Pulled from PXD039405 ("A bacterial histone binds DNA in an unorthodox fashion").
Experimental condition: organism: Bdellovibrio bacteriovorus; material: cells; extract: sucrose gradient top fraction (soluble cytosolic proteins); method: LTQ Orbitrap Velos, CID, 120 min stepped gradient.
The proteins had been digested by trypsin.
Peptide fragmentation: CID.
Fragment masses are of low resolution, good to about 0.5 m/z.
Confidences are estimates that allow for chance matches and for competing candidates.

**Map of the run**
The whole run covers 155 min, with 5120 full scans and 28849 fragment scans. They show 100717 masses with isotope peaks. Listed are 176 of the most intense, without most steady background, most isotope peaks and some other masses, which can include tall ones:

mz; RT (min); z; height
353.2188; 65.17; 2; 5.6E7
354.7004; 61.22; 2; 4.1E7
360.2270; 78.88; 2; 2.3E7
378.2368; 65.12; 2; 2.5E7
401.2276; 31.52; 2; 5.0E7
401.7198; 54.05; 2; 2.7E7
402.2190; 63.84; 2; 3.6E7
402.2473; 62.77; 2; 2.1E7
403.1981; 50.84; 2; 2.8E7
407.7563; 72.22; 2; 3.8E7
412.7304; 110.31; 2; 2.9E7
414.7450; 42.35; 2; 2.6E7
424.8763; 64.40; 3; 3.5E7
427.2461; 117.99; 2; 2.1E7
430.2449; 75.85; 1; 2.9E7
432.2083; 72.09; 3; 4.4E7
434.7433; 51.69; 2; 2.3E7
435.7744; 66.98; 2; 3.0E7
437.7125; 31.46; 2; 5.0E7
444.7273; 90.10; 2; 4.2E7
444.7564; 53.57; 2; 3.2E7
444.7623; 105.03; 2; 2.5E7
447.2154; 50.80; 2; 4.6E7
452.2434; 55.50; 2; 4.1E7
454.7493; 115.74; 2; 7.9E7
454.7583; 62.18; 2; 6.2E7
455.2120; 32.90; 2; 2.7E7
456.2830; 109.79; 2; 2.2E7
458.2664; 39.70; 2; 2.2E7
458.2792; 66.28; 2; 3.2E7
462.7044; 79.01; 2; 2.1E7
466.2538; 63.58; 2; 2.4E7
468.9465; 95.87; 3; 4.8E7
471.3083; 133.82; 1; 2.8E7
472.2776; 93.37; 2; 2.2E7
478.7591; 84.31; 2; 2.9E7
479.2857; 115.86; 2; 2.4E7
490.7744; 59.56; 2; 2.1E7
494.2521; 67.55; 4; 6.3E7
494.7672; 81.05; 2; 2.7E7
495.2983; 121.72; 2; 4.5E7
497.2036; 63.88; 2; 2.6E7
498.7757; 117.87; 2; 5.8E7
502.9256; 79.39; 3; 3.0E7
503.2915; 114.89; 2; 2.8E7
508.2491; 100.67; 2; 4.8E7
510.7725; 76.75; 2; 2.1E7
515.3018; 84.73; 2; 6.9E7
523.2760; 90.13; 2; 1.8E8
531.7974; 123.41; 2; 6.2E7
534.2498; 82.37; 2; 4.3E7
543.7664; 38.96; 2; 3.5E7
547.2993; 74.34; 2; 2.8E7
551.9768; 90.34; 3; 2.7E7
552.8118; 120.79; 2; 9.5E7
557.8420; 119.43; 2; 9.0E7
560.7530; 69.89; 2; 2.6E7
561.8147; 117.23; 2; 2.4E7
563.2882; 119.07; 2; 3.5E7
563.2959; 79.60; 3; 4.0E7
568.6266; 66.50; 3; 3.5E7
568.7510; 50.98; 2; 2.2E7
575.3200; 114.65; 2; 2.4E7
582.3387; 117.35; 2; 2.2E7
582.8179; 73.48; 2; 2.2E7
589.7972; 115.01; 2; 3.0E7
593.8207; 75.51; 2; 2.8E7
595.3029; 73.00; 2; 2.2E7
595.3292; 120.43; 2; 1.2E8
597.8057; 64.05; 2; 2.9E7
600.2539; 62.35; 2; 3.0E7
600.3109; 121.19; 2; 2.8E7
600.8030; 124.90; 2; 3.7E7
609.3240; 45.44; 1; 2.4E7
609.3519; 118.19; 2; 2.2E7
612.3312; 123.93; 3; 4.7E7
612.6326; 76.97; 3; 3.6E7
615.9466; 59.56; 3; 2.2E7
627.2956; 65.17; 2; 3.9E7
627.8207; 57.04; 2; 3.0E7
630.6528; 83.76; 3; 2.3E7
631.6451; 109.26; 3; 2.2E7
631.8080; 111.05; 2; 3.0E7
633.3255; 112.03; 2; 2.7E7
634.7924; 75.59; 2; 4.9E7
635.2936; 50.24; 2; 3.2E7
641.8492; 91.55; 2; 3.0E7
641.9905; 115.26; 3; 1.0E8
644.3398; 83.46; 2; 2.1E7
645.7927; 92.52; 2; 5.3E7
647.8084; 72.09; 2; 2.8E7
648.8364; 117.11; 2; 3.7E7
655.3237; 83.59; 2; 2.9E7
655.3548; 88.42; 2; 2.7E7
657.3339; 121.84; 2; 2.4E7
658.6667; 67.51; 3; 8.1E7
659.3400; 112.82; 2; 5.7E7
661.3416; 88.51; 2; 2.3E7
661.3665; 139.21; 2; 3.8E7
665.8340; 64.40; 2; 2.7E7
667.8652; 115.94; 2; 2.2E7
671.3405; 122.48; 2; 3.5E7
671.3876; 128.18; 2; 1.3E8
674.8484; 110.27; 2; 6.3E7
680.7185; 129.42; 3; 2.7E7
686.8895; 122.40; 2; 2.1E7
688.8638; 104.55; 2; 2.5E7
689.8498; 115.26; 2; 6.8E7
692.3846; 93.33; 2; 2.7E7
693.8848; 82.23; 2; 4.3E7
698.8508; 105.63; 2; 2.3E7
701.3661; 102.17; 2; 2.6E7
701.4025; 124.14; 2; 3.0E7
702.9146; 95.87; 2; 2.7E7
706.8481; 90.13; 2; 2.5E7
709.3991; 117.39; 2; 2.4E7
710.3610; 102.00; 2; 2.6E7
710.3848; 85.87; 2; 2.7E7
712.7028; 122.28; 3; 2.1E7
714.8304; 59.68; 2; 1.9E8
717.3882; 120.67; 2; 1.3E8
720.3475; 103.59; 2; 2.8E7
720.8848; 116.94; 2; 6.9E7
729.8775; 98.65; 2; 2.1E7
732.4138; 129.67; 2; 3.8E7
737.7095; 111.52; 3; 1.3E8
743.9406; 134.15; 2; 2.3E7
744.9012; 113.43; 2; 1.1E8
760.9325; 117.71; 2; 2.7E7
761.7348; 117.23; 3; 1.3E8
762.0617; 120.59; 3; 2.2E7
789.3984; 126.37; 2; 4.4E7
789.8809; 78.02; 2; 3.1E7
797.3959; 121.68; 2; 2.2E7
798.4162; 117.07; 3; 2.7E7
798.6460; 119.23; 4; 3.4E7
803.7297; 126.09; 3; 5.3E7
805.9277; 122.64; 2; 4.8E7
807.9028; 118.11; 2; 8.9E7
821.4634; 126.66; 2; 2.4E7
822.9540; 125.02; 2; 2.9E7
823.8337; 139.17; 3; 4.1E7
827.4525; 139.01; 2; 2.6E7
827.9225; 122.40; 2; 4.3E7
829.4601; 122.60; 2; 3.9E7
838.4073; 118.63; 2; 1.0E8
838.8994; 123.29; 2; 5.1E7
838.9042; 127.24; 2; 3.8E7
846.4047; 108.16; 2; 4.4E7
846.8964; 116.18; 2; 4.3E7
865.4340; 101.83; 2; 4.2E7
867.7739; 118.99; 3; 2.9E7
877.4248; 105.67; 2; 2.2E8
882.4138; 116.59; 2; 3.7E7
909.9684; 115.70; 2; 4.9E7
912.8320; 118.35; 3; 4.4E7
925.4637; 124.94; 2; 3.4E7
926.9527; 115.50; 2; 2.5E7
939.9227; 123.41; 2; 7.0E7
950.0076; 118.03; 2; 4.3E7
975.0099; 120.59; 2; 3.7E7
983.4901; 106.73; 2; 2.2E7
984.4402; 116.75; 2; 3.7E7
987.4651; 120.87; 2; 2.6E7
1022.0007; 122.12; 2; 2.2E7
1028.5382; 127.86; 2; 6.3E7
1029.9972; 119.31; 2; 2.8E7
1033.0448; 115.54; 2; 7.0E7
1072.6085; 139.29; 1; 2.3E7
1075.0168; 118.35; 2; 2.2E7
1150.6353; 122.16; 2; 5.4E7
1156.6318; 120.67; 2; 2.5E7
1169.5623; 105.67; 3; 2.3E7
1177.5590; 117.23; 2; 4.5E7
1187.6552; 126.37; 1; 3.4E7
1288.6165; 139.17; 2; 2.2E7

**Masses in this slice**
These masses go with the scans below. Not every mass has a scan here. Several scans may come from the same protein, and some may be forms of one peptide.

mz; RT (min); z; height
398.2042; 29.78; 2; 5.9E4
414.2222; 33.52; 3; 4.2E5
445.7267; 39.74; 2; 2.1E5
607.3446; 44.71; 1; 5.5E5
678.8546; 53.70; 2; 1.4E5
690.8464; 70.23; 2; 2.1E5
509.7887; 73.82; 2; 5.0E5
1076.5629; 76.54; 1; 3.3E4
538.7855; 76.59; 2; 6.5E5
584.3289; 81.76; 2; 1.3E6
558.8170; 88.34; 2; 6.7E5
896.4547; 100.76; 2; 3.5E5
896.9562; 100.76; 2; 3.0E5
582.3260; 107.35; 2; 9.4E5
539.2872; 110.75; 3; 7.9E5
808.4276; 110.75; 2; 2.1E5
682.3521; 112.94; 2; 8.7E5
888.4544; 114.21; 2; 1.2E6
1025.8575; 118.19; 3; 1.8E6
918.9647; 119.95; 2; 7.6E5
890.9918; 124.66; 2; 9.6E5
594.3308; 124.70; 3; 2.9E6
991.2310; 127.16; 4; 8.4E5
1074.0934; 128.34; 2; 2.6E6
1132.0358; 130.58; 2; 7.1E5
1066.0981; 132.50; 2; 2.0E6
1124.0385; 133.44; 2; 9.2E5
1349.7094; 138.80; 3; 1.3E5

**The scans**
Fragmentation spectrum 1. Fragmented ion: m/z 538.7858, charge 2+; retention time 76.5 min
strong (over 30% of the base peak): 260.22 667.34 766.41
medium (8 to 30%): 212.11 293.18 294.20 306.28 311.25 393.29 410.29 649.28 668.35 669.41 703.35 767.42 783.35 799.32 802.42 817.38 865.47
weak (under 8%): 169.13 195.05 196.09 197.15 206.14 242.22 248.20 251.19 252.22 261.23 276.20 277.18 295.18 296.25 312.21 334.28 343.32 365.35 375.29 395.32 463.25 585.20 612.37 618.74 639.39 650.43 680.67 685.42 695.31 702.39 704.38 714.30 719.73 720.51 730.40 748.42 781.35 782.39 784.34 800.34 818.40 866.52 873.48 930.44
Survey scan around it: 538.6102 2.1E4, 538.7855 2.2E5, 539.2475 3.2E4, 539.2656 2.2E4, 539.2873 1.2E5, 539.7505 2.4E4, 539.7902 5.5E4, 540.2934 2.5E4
Ions assigned: 195.05 is b2-NH3, 212.11 is b2, 242.22 is y2-H2O, 260.22 is y2, 293.18 is b3-H2O, 294.20 is b3-NH3, 311.25 is b3, 375.29 is y3, 393.29 is b4-NH3, 410.29 is b4, 649.28 is y5-H2O, 650.43 is y5-H2O isotope, 667.34 is y5, 668.35 is y5 isotope, 685.42 is b6-NH3, 702.39 is b6, 748.42 is y6-H2O, 766.41 is y6, 767.42 is y6 isotope, 799.32 is b7-H2O, 817.38 is b7, 818.40 is b7 isotope, 865.47 is y7, 866.52 is y7 isotope, 930.44 is b8
Matches:
  NPVVEYDLK (99%)

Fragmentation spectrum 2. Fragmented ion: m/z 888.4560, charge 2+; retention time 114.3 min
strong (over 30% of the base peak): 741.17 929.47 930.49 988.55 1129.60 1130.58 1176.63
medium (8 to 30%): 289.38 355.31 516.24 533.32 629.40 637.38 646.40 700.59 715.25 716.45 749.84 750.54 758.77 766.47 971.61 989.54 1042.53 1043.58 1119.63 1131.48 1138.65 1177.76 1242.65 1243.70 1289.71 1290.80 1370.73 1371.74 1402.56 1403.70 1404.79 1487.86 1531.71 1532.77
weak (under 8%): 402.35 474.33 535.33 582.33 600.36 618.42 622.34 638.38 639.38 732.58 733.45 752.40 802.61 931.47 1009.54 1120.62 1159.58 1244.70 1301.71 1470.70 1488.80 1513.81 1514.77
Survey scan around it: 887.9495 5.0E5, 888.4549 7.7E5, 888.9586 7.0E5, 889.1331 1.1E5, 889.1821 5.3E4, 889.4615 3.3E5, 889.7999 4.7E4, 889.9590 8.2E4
Ions assigned: 289.38 is y3, 355.31 is b4-H2O, 402.35 is y4, 516.24 is y5, 582.33 is b6-H2O, 600.36 is b6, 629.40 is y6, 700.59 is y7, 802.61 is y16++, 971.61 is y10-NH3 or b10-H2O, 988.55 is y10, 989.54 is b10, 1119.63 is y11, 1120.62 is y11 isotope, 1129.60 is b12-H2O, 1130.58 is b12-H2O isotope, 1159.58 is y12-NH3, 1176.63 is y12, 1177.76 is y12 isotope, 1242.65 is b13-H2O, 1243.70 is b13-H2O isotope, 1289.71 is y13, 1290.80 is y13 isotope, 1403.70 is y14, 1404.79 is y14 isotope, 1470.70 is b15-NH3, 1487.86 is b15, 1488.80 is b15 isotope
Matches:
  TASINLGMNSSALNIGGR (99%)

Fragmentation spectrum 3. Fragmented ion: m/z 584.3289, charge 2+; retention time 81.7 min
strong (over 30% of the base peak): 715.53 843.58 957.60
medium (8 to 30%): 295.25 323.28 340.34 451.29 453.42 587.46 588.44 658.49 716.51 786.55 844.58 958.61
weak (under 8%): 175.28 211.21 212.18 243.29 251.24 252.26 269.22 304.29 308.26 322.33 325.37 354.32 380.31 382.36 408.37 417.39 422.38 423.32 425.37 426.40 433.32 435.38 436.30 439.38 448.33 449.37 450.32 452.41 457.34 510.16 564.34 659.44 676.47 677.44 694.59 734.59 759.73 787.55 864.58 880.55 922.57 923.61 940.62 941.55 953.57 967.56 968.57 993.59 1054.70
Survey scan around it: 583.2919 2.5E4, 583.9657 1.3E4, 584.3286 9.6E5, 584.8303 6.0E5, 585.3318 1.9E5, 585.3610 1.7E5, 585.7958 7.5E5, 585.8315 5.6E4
Ions assigned: 175.28 is y1, 211.21 is b2, 304.29 is y2, 308.26 is b3-NH3, 325.37 is b3, 354.32 is a4, 382.36 is b4, 417.39 is y3, 422.38 is y9++, 425.37 is a5, 435.38 is b5-H2O, 436.30 is b5-NH3, 453.42 is b5, 457.34 is y4-NH3, 564.34 is b7-NH3, 587.46 is y5, 588.44 is y5 isotope, 658.49 is y6, 659.44 is y6 isotope, 676.47 is b8-H2O, 677.44 is b8-NH3, 694.59 is b8, 715.53 is y7, 716.51 is y7 isotope, 786.55 is y8, 787.55 is y8 isotope, 843.58 is y9, 844.58 is y9 isotope, 864.58 is b10, 940.62 is y10-NH3, 941.55 is y10-NH3 isotope, 957.60 is y10, 958.61 is y10 isotope, 993.59 is b11, 1054.70 is y11
Matches:
  LPNGAGALGIER (99%)

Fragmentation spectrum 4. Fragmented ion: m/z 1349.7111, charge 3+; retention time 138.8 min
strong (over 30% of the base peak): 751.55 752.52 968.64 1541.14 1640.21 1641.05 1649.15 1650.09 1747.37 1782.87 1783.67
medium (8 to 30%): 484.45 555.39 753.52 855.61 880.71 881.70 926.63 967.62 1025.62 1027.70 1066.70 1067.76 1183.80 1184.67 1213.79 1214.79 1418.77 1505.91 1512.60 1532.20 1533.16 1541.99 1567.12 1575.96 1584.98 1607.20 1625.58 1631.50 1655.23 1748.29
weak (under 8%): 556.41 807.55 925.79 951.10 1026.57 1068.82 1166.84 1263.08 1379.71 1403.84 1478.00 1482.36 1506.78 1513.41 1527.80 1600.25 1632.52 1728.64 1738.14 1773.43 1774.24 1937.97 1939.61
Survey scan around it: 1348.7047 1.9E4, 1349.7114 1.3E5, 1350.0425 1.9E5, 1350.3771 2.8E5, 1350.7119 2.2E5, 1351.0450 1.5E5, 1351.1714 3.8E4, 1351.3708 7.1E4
Ions assigned: 484.45 is y4 or y9++, 555.39 is y5, 751.55 is y7, 752.52 is y7 isotope, 855.61 is b8, 880.71 is y8, 926.63 is b9, 967.62 is y9, 1025.62 is b10, 1026.57 is b10 isotope, 1066.70 is y10, 1067.76 is y10 isotope, 1183.80 is b12, 1184.67 is b12 isotope, 1213.79 is y11, 1379.71 is b14, 1482.36 is b28-H2O++, 1505.91 is y13, 1506.78 is y13 isotope, 1541.14 is b29++, 1649.15 is b31++, 1738.14 is b33-H2O++, 1747.37 is b33++, 1773.43 is b34-H2O++, 1782.87 is b34++
Matches:
  KLQGAEEVAVGTPVQFLATLDSDATYEFVSEPVAPVIR (90%)

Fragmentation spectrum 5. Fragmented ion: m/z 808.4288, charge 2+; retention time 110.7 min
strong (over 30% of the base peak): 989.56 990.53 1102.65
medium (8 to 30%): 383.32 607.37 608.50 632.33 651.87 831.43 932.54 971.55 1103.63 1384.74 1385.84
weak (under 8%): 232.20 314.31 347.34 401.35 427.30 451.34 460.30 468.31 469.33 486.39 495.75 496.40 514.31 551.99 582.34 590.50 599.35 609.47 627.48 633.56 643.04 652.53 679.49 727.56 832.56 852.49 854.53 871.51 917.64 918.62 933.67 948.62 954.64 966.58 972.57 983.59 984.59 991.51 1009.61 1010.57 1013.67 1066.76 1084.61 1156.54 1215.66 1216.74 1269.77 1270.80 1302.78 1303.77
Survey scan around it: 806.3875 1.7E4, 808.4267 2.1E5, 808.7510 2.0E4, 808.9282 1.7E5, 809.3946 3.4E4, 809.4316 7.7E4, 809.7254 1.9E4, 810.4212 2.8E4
Ions assigned: 232.20 is y2, 314.31 is b3, 347.34 is y3, 383.32 is b4-H2O, 401.35 is b4, 460.30 is y4, 486.39 is a5, 496.40 is b5-H2O, 514.31 is b5, 551.99 is y10++, 607.37 is y5, 608.50 is y11++, 627.48 is b6, 651.87 is y12++, 831.43 is y7, 832.56 is y7 isotope, 854.53 is b9-H2O, 932.54 is y8, 933.67 is y8 isotope, 971.55 is y9-H2O, 989.56 is y9, 990.53 is y9 isotope, 1009.61 is b10, 1010.57 is b10 isotope, 1084.61 is y10-H2O, 1102.65 is y10, 1103.63 is y10 isotope, 1156.54 is b11, 1215.66 is y11, 1216.74 is y11 isotope, 1269.77 is b12, 1270.80 is b12 isotope, 1302.78 is y12, 1303.77 is y12 isotope, 1384.74 is b13, 1385.84 is b13 isotope
Matches:
  AELSLIGTSHFIDGR (99%)

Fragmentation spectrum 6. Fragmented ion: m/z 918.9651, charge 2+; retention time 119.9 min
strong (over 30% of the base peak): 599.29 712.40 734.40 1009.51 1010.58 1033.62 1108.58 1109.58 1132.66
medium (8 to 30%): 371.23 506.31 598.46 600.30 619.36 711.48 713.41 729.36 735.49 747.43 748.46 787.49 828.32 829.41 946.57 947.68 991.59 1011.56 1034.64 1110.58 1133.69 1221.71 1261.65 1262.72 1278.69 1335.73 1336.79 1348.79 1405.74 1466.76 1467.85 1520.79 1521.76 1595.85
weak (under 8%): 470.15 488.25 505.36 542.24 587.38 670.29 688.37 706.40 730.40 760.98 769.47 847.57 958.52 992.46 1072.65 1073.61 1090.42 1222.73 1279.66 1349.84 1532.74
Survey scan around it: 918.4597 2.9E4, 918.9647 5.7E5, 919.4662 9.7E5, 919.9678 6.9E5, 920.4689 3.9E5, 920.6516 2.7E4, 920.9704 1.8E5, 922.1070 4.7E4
Ions assigned: 371.23 is b3, 488.25 is y5-NH3, 505.36 is y5, 542.24 is b5-NH3, 599.29 is b6-NH3, 600.30 is b6-NH3 isotope, 711.48 is b7-H2O, 712.40 is b7-NH3, 713.41 is b7-NH3 isotope, 729.36 is b7, 747.43 is y7, 748.46 is y7 isotope, 828.32 is b8, 958.52 is b9-NH3, 991.59 is y9-H2O, 1009.51 is y9, 1010.58 is y9 isotope, 1072.65 is b10-H2O, 1073.61 is b10-NH3, 1090.42 is b10, 1108.58 is y10, 1109.58 is y10 isotope, 1221.71 is y11, 1222.73 is y11 isotope, 1261.65 is y12-NH3, 1262.72 is y12-NH3 isotope, 1278.69 is y12, 1279.66 is y12 isotope, 1335.73 is y13, 1336.79 is y13 isotope, 1466.76 is y14, 1467.85 is y14 isotope, 1532.74 is b14, 1595.85 is y15
Matches:
  QLEMGGLVFDNQSLSAK (99%)

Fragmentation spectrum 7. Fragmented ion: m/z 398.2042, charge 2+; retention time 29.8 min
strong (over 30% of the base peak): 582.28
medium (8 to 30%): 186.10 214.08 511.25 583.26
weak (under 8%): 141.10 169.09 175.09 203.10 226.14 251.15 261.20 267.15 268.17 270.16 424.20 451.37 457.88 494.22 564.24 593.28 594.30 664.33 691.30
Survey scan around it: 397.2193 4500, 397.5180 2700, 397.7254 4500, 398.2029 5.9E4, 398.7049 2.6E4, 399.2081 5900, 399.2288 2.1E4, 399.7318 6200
Ions assigned: 186.10 is a2 or y2-H2O, 214.08 is b2, 261.20 is y3, 494.22 is y5-NH3, 511.25 is y5, 582.28 is y6, 583.26 is y6 isotope, 664.33 is y7-NH3
Matches:
  NVASYGGK (99%)

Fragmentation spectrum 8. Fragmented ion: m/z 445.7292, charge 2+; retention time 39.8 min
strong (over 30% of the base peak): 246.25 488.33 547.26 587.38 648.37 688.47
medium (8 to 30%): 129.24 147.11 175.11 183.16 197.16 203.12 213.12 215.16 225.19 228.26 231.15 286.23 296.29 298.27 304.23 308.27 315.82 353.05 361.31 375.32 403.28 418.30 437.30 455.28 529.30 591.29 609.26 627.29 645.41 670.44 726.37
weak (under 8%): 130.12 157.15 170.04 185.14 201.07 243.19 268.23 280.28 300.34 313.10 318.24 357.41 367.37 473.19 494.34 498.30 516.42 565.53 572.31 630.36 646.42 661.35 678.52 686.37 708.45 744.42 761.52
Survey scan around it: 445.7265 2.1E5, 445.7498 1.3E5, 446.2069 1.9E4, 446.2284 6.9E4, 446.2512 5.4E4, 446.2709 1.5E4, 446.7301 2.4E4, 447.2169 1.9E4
Ions assigned: 129.24 is y1-H2O, 147.11 is y1, 215.16 is a2, 225.19 is b2-H2O, 228.26 is y2-H2O, 243.19 is b2, 246.25 is y2, 361.31 is y3, 418.30 is y4, 455.28 is b4-H2O, 473.19 is b4, 529.30 is y5-H2O, 547.26 is y5, 627.29 is b6-H2O, 630.36 is y6-H2O, 645.41 is b6, 646.42 is b6 isotope, 648.37 is y6, 726.37 is b7-H2O, 761.52 is y7
Matches:
  ELTEGDVK (99%)

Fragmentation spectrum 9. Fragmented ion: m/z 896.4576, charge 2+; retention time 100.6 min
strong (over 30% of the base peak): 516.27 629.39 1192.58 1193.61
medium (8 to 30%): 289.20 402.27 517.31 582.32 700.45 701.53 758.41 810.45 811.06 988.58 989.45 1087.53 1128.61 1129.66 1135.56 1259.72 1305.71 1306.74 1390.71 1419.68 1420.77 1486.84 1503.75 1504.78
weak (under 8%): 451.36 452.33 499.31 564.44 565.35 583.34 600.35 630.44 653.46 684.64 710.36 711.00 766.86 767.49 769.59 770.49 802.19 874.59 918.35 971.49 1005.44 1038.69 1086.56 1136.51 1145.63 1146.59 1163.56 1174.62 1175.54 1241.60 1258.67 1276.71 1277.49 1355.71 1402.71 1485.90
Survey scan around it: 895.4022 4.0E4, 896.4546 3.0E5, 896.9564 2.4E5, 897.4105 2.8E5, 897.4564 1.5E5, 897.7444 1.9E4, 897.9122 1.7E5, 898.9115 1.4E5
Compared with scan 2, this peptide measures about 16.00 Da heavier. Recurring here: scan 2's b6, y3, y4, y5, y6, y7 and y10. Shifted by that mass: scan 2's b10 to 1005.44, b15 to 1503.75, y11 to 1135.56, y12 to 1192.58, y13 to 1305.71.
Ions assigned: 289.20 is y3, 402.27 is y4, 499.31 is y5-NH3, 516.27 is y5, 517.31 is y5 isotope, 582.32 is b6-H2O, 600.35 is b6, 629.39 is y6, 630.44 is y6 isotope, 653.46 is y13++, 700.45 is y7, 701.53 is y7 isotope, 710.36 is y14++, 766.86 is y15++, 769.59 is y8-H2O, 810.45 is y16++, 874.59 is y9, 918.35 is b9, 971.49 is y10-NH3, 988.58 is y10, 989.45 is y10 isotope, 1005.44 is b10, 1135.56 is y11, 1136.51 is y11 isotope, 1145.63 is b12-H2O, 1163.56 is b12, 1174.62 is y12-H2O, 1175.54 is y12-NH3, 1192.58 is y12, 1193.61 is y12 isotope, 1258.67 is b13-H2O, 1276.71 is b13, 1305.71 is y13, 1306.74 is y13 isotope, 1390.71 is b14, 1402.71 is y14-NH3, 1419.68 is y14, 1420.77 is y14 isotope, 1485.90 is b15-H2O, 1503.75 is b15, 1504.78 is b15 isotope
Matches:
  TASINLGM(+15.99)NSSALNIGGR (99%)

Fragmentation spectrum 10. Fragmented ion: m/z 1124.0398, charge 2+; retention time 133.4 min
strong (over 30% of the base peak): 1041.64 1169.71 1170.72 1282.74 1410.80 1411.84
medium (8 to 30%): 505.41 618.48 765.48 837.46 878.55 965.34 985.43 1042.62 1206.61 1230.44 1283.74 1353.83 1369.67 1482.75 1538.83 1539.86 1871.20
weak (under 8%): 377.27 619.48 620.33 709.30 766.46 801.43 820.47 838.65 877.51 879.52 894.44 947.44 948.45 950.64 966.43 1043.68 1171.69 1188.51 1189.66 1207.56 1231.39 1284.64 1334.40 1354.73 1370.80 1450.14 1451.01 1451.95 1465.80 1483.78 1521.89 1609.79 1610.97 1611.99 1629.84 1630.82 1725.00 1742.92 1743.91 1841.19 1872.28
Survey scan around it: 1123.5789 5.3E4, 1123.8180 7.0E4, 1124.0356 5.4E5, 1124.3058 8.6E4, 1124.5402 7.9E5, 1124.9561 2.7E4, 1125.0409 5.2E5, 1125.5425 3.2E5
Ions assigned: 377.27 is y3, 505.41 is y4, 618.48 is y5, 619.48 is y5 isotope, 620.33 is b5-H2O, 709.30 is b6, 765.48 is y6, 766.46 is y6 isotope, 820.47 is b7-NH3, 837.46 is b7, 838.65 is b7 isotope, 877.51 is b8-NH3, 878.55 is y7, 879.52 is y7 isotope, 894.44 is b8, 947.44 is b9-H2O, 948.45 is b9-NH3, 965.34 is b9, 966.43 is b9 isotope, 1041.64 is y8, 1042.62 is y8 isotope, 1169.71 is y10, 1170.72 is y10 isotope, 1188.51 is b12-H2O, 1206.61 is b12, 1207.56 is b12 isotope, 1282.74 is y11, 1283.74 is y11 isotope, 1353.83 is y12, 1354.73 is y12 isotope, 1369.67 is b13, 1370.80 is b13 isotope, 1410.80 is y13, 1411.84 is y13 isotope, 1465.80 is b14-NH3, 1482.75 is b14, 1483.78 is b14 isotope, 1521.89 is y14-NH3, 1538.83 is y14, 1539.86 is y14 isotope, 1609.79 is y15, 1629.84 is b15, 1630.82 is b15 isotope, 1725.00 is y16, 1742.92 is b16, 1743.91 is b16 isotope
Matches:
  MEFDDAQGALGAYLFLQTEK (99%)

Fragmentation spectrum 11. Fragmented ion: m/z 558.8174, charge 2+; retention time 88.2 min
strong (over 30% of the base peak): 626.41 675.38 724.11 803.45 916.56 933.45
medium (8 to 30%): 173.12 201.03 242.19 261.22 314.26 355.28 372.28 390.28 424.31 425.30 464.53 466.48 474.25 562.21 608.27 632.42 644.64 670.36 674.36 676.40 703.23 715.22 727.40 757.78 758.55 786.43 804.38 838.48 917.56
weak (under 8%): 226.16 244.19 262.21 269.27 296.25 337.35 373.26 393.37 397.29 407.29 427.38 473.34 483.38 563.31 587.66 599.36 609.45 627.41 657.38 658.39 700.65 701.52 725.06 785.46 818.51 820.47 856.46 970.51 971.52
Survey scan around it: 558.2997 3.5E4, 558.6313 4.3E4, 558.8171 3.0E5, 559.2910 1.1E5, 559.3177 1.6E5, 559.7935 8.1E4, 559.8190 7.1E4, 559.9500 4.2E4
Ions assigned: 173.12 is a2, 201.03 is b2, 244.19 is y2-NH3, 261.22 is y2, 296.25 is b3-H2O, 314.26 is b3, 372.28 is y3-H2O, 390.28 is y3, 424.31 is b4-H2O, 425.30 is b4-NH3, 473.34 is y4-H2O, 474.25 is y4-NH3, 562.21 is y5, 563.31 is y5 isotope, 626.41 is b6, 627.41 is b6 isotope, 657.38 is y6-H2O, 675.38 is y6, 676.40 is y6 isotope, 727.40 is b7, 785.46 is y7-H2O, 786.43 is y7-NH3, 803.45 is y7, 804.38 is y7 isotope, 838.48 is b8-H2O, 856.46 is b8, 916.56 is y8, 917.56 is y8 isotope, 970.51 is b9
Matches:
  SLLQIATENK (99%)

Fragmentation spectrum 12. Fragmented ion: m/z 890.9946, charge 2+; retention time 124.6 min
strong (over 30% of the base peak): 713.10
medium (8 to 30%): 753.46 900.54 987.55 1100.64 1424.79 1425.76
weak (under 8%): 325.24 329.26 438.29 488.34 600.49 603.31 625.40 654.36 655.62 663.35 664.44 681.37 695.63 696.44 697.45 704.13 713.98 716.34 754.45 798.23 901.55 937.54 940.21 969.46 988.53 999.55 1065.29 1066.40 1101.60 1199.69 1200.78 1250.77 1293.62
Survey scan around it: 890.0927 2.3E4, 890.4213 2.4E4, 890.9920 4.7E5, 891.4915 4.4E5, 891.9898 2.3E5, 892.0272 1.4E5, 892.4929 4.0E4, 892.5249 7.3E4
Ions assigned: 488.34 is y4, 625.40 is y5, 663.35 is b7-H2O, 681.37 is b7, 696.44 is y6, 697.45 is y6 isotope, 704.13 is y13-H2O++, 713.10 is y13++, 753.46 is y7, 754.45 is y7 isotope, 798.23 is y15++, 900.54 is y8, 901.55 is y8 isotope, 987.55 is y9, 988.53 is y9 isotope, 1100.64 is y10, 1101.60 is y10 isotope, 1199.69 is y11, 1200.78 is y11 isotope, 1424.79 is y13, 1425.76 is y13 isotope
Matches:
  DAGIPQVLSFGAHSLLR (99%)

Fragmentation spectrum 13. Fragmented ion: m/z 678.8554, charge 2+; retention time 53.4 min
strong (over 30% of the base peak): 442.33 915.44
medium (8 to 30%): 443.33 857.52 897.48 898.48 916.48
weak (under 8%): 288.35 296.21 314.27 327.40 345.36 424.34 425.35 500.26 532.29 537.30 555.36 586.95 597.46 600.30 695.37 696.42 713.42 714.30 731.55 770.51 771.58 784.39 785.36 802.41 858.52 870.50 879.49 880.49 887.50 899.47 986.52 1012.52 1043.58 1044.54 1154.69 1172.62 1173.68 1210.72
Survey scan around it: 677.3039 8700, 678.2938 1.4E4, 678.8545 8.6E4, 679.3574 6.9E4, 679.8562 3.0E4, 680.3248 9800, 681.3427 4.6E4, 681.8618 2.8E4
Ions assigned: 296.21 is b3-H2O, 314.27 is b3, 345.36 is y3, 424.34 is y4-H2O, 442.33 is y4, 443.33 is y4 isotope, 555.36 is y5, 586.95 is y11++, 770.51 is y7, 771.58 is y7 isotope, 784.39 is b8-H2O, 785.36 is b8-NH3, 802.41 is b8, 857.52 is y8, 858.52 is y8 isotope, 887.50 is a9, 897.48 is b9-H2O, 915.44 is b9, 916.48 is b9 isotope, 1012.52 is b10, 1043.58 is y10, 1044.54 is y10 isotope, 1172.62 is y11, 1173.68 is y11 isotope
Matches:
  IAEGESNTLPPTK (99%)

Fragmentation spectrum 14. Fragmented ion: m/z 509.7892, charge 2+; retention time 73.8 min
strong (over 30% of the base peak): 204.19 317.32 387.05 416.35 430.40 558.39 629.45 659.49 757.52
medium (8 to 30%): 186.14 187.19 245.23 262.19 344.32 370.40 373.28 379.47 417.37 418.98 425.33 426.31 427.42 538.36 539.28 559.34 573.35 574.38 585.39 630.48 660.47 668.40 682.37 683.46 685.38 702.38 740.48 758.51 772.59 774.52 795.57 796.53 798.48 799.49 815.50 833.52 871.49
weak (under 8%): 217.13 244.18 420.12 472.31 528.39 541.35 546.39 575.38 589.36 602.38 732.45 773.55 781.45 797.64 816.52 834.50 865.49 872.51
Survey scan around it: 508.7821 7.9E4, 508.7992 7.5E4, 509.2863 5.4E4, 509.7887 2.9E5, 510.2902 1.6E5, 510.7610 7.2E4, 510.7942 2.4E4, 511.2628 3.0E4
Ions assigned: 186.14 is y2-H2O, 204.19 is y2, 244.18 is b2-H2O, 245.23 is b2-NH3, 262.19 is b2, 317.32 is y3, 373.28 is b3-NH3, 379.47 is y7++, 430.40 is y4, 541.35 is y5-NH3, 558.39 is y5, 559.34 is y5 isotope, 589.36 is b5, 629.45 is y6, 630.48 is y6 isotope, 685.38 is b6-NH3, 702.38 is b6, 740.48 is y7-NH3, 757.52 is y7, 758.51 is y7 isotope, 798.48 is b7-NH3, 799.49 is b7-NH3 isotope, 815.50 is b7, 816.52 is b7 isotope, 871.49 is y8, 872.51 is b8
Matches:
  FNQAQLLGK (99%)

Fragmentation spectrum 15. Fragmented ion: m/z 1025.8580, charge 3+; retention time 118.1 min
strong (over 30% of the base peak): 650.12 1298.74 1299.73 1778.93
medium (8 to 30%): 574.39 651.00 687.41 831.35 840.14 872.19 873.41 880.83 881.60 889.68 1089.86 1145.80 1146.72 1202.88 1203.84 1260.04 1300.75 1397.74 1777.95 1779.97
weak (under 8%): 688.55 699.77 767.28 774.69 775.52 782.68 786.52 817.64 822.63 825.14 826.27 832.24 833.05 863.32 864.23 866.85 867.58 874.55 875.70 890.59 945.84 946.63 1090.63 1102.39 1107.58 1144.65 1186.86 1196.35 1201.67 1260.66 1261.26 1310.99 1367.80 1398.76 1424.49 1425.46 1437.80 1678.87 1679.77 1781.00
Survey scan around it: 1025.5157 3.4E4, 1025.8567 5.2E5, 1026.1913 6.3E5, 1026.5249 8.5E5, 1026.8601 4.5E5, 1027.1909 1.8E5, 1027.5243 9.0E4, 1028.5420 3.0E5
Ions assigned: 574.39 is y5, 650.12 is y13++, 687.41 is y6, 688.55 is y6 isotope, 786.52 is y7, 831.35 is b14-H2O++ or b14-NH3++, 840.14 is b14++, 873.41 is y8, 874.55 is y8 isotope, 889.68 is b15++, 1089.86 is y20++, 1144.65 is y11, 1145.80 is b21++, 1201.67 is y12, 1260.04 is y23++, 1298.74 is y13, 1397.74 is y14, 1398.76 is y14 isotope, 1424.49 is y26++, 1678.87 is b14, 1679.77 is b14 isotope, 1777.95 is b15, 1778.93 is b15 isotope
Matches:
  VENNTLNLTWNHELVPGGDVSVINQQGK (99%)

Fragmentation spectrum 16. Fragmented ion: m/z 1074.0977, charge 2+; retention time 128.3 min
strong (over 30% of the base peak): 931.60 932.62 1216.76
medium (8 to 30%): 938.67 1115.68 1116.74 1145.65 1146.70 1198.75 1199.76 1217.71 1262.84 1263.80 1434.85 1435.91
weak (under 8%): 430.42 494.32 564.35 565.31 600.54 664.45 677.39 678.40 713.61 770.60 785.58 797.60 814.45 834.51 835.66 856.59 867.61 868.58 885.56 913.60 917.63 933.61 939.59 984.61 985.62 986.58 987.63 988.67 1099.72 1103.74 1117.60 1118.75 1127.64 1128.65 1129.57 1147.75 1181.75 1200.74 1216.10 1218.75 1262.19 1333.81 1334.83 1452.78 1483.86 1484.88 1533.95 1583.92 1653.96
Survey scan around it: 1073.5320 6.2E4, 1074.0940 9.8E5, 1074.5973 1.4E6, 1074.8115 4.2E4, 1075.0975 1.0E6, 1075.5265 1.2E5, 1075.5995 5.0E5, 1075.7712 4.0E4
Ions assigned: 494.32 is y4, 664.45 is y6, 814.45 is b8, 834.51 is y8, 835.66 is y8 isotope, 867.61 is b9-H2O, 885.56 is b9, 913.60 is y9-H2O, 931.60 is y9, 932.62 is y9 isotope, 984.61 is y10-H2O, 1115.68 is y11, 1116.74 is y11 isotope, 1127.64 is b11-H2O, 1128.65 is b11-NH3, 1129.57 is b11-NH3 isotope, 1145.65 is b11, 1146.70 is b11 isotope, 1198.75 is b12-H2O, 1199.76 is b12-NH3, 1200.74 is b12-NH3 isotope, 1216.76 is b12, 1217.71 is b12 isotope, 1262.84 is y12, 1263.80 is y12 isotope, 1333.81 is y13, 1334.83 is y13 isotope, 1434.85 is y14, 1435.91 is y14 isotope, 1483.86 is b15, 1484.88 is b15 isotope, 1533.95 is y15, 1653.96 is b17
Matches:
  LVEASNVTAFLAPGIGISM(+15.99)IK (99%)

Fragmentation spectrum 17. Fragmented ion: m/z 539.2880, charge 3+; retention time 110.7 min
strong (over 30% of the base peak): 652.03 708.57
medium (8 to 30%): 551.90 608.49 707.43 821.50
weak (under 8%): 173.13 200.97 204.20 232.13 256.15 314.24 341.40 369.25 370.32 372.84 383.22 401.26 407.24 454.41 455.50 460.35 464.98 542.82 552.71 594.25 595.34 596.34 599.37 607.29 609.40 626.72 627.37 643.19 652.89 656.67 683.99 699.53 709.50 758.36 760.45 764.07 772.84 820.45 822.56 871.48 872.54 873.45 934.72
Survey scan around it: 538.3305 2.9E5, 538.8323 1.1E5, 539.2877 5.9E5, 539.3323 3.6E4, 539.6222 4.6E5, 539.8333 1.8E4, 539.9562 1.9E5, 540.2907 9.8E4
Same neutral mass as scan 5, in a different charge state and at about the same time. The peaks in common include that scan's b4, b6, y2, y4, y5, y10++, y11++ and y12++.
Ions assigned: 173.13 is a2, 232.13 is y2, 314.24 is b3, 372.84 is y6++, 383.22 is b4-H2O, 401.26 is b4, 460.35 is y4, 551.90 is y10++, 607.29 is y5, 608.49 is y11++, 627.37 is b6, 652.03 is y12++, 699.53 is y13-H2O++, 708.57 is y13++
Matches:
  AELSLIGTSHFIDGR (99%)

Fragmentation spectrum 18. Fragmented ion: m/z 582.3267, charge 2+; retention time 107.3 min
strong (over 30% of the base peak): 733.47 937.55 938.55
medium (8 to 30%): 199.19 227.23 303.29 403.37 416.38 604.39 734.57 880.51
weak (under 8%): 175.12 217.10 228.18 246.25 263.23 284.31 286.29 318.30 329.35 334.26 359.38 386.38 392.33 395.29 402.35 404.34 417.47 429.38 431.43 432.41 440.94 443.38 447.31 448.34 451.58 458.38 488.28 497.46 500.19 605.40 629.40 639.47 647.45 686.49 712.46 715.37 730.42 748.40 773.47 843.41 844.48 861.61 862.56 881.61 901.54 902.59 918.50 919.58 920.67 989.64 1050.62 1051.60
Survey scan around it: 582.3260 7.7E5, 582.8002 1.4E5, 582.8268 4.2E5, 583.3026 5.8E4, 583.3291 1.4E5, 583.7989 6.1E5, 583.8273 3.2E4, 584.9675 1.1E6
Ions assigned: 199.19 is a2, 227.23 is b2, 246.25 is y2, 284.31 is b3, 303.29 is y3, 403.37 is a4, 416.38 is y4, 417.47 is y4 isotope, 431.43 is b4, 432.41 is b4 isotope, 440.94 is y8++, 604.39 is y6, 605.40 is y6 isotope, 715.37 is y7-H2O, 730.42 is b7-H2O, 733.47 is y7, 734.57 is y7 isotope, 748.40 is b7, 843.41 is b8-H2O, 844.48 is b8-H2O isotope, 880.51 is y8, 881.61 is y8 isotope, 901.54 is b9-NH3, 919.58 is y9-H2O, 920.67 is y9-H2O isotope, 937.55 is y9, 938.55 is y9 isotope, 1050.62 is y10, 1051.60 is y10 isotope
Matches:
  ILGFESTIGAR (99%)

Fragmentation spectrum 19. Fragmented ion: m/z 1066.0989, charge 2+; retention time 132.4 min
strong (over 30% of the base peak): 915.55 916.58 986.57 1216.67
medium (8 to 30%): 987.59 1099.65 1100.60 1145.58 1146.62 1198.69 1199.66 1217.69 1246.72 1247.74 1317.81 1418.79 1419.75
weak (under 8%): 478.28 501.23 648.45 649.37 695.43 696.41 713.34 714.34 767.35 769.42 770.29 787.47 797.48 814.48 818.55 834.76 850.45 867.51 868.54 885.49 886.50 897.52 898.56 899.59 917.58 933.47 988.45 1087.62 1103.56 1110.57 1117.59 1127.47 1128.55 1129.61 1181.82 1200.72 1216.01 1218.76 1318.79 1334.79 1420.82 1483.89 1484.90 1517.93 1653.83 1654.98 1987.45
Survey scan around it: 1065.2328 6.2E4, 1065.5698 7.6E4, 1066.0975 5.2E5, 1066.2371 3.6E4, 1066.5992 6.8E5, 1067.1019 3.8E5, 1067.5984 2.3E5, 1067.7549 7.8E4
Against scan 16, this peptide measures about 16.00 Da lighter. Recurring here: scan 16's b8, b9, b11, b12, b15 and b17. Moved by the same mass: that scan's y4 to 478.28, y6 to 648.45, y8 to 818.55, y9 to 915.55, y11 to 1099.65.
Ions assigned: 478.28 is y4, 648.45 is y6, 649.37 is y6 isotope, 695.43 is b7-H2O, 696.41 is b7-NH3, 713.34 is b7, 714.34 is b7 isotope, 814.48 is b8, 818.55 is y8, 867.51 is b9-H2O, 885.49 is b9, 897.52 is y9-H2O, 915.55 is y9, 916.58 is y9 isotope, 986.57 is y10, 987.59 is y10 isotope, 1099.65 is y11, 1100.60 is y11 isotope, 1117.59 is a11, 1127.47 is b11-H2O, 1145.58 is b11, 1146.62 is b11 isotope, 1198.69 is b12-H2O, 1199.66 is b12-NH3, 1200.72 is b12-NH3 isotope, 1216.67 is b12, 1217.69 is b12 isotope, 1246.72 is y12, 1247.74 is y12 isotope, 1317.81 is y13, 1318.79 is y13 isotope, 1418.79 is y14, 1419.75 is y14 isotope, 1483.89 is b15, 1484.90 is b15 isotope, 1653.83 is b17, 1654.98 is b17 isotope
Matches:
  LVEASNVTAFLAPGIGISMIK (99%)

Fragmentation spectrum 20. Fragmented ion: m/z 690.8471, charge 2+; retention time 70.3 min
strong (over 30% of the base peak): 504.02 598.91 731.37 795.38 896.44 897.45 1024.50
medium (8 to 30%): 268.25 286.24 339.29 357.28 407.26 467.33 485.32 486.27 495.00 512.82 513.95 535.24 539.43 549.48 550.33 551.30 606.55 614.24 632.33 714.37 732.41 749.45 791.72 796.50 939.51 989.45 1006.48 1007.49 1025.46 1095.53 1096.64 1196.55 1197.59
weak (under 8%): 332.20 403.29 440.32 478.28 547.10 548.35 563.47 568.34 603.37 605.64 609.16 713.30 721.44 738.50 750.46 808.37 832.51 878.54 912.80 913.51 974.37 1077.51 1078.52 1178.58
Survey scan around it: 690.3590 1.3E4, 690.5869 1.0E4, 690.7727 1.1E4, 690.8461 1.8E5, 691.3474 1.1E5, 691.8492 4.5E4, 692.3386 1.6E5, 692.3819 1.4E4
Ions assigned: 268.25 is b3-H2O, 286.24 is b3, 339.29 is b4-H2O, 357.28 is b4, 407.26 is y3, 467.33 is b5-H2O, 478.28 is y4, 485.32 is b5, 512.82 is y9++, 535.24 is y5, 539.43 is y10-H2O++, 548.35 is y10++, 568.34 is b6-H2O, 598.91 is y11++, 632.33 is y6, 721.44 is a7, 731.37 is b7-H2O, 749.45 is b7, 750.46 is b7 isotope, 795.38 is y7, 796.50 is y7 isotope, 878.54 is y8-H2O, 896.44 is y8, 897.45 is y8 isotope, 974.37 is b10, 1006.48 is y9-H2O, 1007.49 is y9-NH3, 1024.50 is y9, 1025.46 is y9 isotope, 1095.53 is y10, 1096.64 is y10 isotope, 1178.58 is y11-H2O, 1196.55 is y11, 1197.59 is y11 isotope
Matches:
  ALTAQTYPGAMEK (99%)

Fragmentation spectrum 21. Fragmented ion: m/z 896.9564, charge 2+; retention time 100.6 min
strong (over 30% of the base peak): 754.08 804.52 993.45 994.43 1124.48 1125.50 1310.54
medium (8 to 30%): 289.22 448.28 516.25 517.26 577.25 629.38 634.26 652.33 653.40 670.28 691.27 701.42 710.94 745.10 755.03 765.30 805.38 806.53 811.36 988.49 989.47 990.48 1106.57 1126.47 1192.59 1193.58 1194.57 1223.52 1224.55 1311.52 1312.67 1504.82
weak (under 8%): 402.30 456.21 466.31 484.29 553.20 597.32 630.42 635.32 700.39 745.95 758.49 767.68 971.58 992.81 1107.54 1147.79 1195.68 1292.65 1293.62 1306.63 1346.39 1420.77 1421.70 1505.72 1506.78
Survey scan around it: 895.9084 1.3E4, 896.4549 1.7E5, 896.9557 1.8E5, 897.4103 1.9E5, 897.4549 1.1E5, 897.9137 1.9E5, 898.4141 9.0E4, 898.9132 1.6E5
Compared with scan 9, this peptide measures about 1.00 Da heavier. Recurring here: scan 9's y3, y4, y5, y6 and y7.
Ions assigned: 289.22 is y3, 402.30 is y4, 516.25 is y5, 597.32 is y12++, 629.38 is y6, 700.39 is y7, 710.94 is y14++, 758.49 is y15-H2O++, 767.68 is y15++, 804.52 is b8, 811.36 is y16++, 971.58 is y10-H2O, 988.49 is b10-H2O, 989.47 is y10, 990.48 is y10 isotope, 1193.58 is y12, 1194.57 is y12 isotope, 1306.63 is y13, 1420.77 is y14, 1421.70 is y14 isotope, 1504.82 is b15, 1505.72 is b15 isotope
Matches:
  TASINLGM(+15.99)N(+0.98)SSALNIGGR (70%)
  TASINLGM(+15.99)NSSALN(+0.98)IGGR (15%)
  something else (15%)

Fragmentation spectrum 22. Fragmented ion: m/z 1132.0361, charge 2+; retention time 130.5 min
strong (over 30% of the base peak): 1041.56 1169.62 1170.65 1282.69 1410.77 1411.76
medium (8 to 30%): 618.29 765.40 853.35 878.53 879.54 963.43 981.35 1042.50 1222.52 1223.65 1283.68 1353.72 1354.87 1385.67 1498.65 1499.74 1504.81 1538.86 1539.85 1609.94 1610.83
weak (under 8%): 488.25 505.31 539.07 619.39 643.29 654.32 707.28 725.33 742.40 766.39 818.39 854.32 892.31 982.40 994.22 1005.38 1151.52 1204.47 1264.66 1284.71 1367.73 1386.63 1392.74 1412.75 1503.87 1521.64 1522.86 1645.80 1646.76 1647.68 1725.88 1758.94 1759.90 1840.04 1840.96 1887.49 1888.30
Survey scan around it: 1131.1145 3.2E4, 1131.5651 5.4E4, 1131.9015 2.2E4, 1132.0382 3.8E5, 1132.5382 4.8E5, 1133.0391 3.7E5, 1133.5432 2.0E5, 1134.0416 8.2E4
Against scan 10, this peptide measures about 15.99 Da heavier. Recurring here: that scan's y7, y8, y10, y11, y12, y13, y14 and y15. Shifted by that mass: that scan's b6 to 725.33, b7 to 853.35, b9 to 981.35, b12 to 1222.52, b13 to 1385.67.
Ions assigned: 488.25 is y4-NH3, 505.31 is y4, 539.07 is b4, 618.29 is y5, 619.39 is y5 isotope, 654.32 is b5, 707.28 is b6-H2O, 725.33 is b6, 765.40 is y6, 766.39 is y6 isotope, 853.35 is b7, 854.32 is b7 isotope, 878.53 is y7, 879.54 is y7 isotope, 892.31 is b8-H2O, 963.43 is b9-H2O, 981.35 is b9, 982.40 is b9 isotope, 994.22 is y18++, 1041.56 is y8, 1042.50 is y8 isotope, 1169.62 is y10, 1170.65 is y10 isotope, 1204.47 is b12-H2O, 1222.52 is b12, 1223.65 is b12 isotope, 1264.66 is y11-H2O, 1282.69 is y11, 1283.68 is y11 isotope, 1353.72 is y12, 1354.87 is y12 isotope, 1385.67 is b13, 1386.63 is b13 isotope, 1392.74 is y13-H2O, 1410.77 is y13, 1411.76 is y13 isotope, 1498.65 is b14, 1499.74 is b14 isotope, 1538.86 is y14, 1609.94 is y15, 1610.83 is y15 isotope, 1645.80 is b15, 1646.76 is b15 isotope, 1758.94 is b16, 1759.90 is b16 isotope, 1840.04 is y17, 1840.96 is y17 isotope
Matches:
  M(+15.99)EFDDAQGALGAYLFLQTEK (99%)

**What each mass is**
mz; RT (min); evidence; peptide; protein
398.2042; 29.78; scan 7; NVASYGGK; Outer membrane protein beta-barrel domain-containing protein (Q6MI35)
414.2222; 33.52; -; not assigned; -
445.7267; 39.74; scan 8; ELTEGDVK; Uncharacterized protein (Q6MJI5)
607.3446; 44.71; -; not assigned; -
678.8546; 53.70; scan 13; IAEGESNTLPPTK; 2Fe-2S ferredoxin-type domain-containing protein (Q6MNQ1)
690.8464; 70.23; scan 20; ALTAQTYPGAMEK; Uncharacterized protein (Q6MJI5)
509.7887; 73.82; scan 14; FNQAQLLGK; Uncharacterized protein (Q6MJI5)
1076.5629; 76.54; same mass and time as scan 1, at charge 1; NPVVEYDLK; Uncharacterized protein (Q6MQH0)
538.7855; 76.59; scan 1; NPVVEYDLK; Uncharacterized protein (Q6MQH0)
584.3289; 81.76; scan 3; LPNGAGALGIER; Outer membrane protein beta-barrel domain-containing protein (Q6MI35)
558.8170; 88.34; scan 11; SLLQIATENK; 2Fe-2S ferredoxin-type domain-containing protein (Q6MNQ1)
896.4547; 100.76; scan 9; TASINLGM(+15.99)NSSALNIGGR; Outer membrane protein beta-barrel domain-containing protein (Q6MI35)
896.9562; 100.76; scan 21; TASINLGM(+15.99)N(+0.98)SSALNIGGR (uncertain); Outer membrane protein beta-barrel domain-containing protein (Q6MI35), if the peptide is right
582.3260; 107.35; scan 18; ILGFESTIGAR; Uncharacterized protein (Q6MQH0)
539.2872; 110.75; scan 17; AELSLIGTSHFIDGR; 2Fe-2S ferredoxin-type domain-containing protein (Q6MNQ1)
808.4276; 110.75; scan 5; AELSLIGTSHFIDGR; 2Fe-2S ferredoxin-type domain-containing protein (Q6MNQ1)
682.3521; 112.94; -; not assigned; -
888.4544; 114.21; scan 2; TASINLGMNSSALNIGGR; Outer membrane protein beta-barrel domain-containing protein (Q6MI35)
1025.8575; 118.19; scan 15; VENNTLNLTWNHELVPGGDVSVINQQGK; Uncharacterized protein (Q6MQH0)
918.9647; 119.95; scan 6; QLEMGGLVFDNQSLSAK; Uncharacterized protein (Q6MQH0)
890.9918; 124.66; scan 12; DAGIPQVLSFGAHSLLR; Outer membrane protein beta-barrel domain-containing protein (Q6MI35)
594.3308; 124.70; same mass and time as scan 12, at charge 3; DAGIPQVLSFGAHSLLR; Outer membrane protein beta-barrel domain-containing protein (Q6MI35)
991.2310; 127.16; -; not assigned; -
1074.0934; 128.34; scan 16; LVEASNVTAFLAPGIGISM(+15.99)IK; Outer membrane protein beta-barrel domain-containing protein (Q6MI35)
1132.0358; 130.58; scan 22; M(+15.99)EFDDAQGALGAYLFLQTEK; Outer membrane protein beta-barrel domain-containing protein (Q6MI35)
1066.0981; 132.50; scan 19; LVEASNVTAFLAPGIGISMIK; Outer membrane protein beta-barrel domain-containing protein (Q6MI35)
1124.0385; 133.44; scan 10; MEFDDAQGALGAYLFLQTEK; Outer membrane protein beta-barrel domain-containing protein (Q6MI35)
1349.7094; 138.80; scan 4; KLQGAEEVAVGTPVQFLATLDSDATYEFVSEPVAPVIR; Uncharacterized protein (Q6MQH0)

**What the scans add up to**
- Scans 1, 4, 6, 15 and 18: 5 peptides of Uncharacterized protein (Bd0498, Q6MQH0). These scans cover residues 67-75, 81-125, 207-244 and 284-294 of its 614 residues.
- Scans 2, 3, 7, 9, 10, 12, 16, 19 and 22: 6 peptides of Outer membrane protein beta-barrel domain-containing protein (Bd3340, Q6MI35). These scans cover residues 21-66, 68-105 and 127-138 of its 164 residues. Scan 21 may belong here too.
- Scans 5, 11, 13 and 17: 3 peptides of 2Fe-2S ferredoxin-type domain-containing protein (Bd1190, Q6MNQ1). These scans cover residues 19-28 and 48-75 of its 268 residues.
- Scans 8, 14 and 20: 3 peptides of Uncharacterized protein (Bd2792, Q6MJI5). These scans cover residues 36-48, 104-112 and 207-214 of its 245 residues.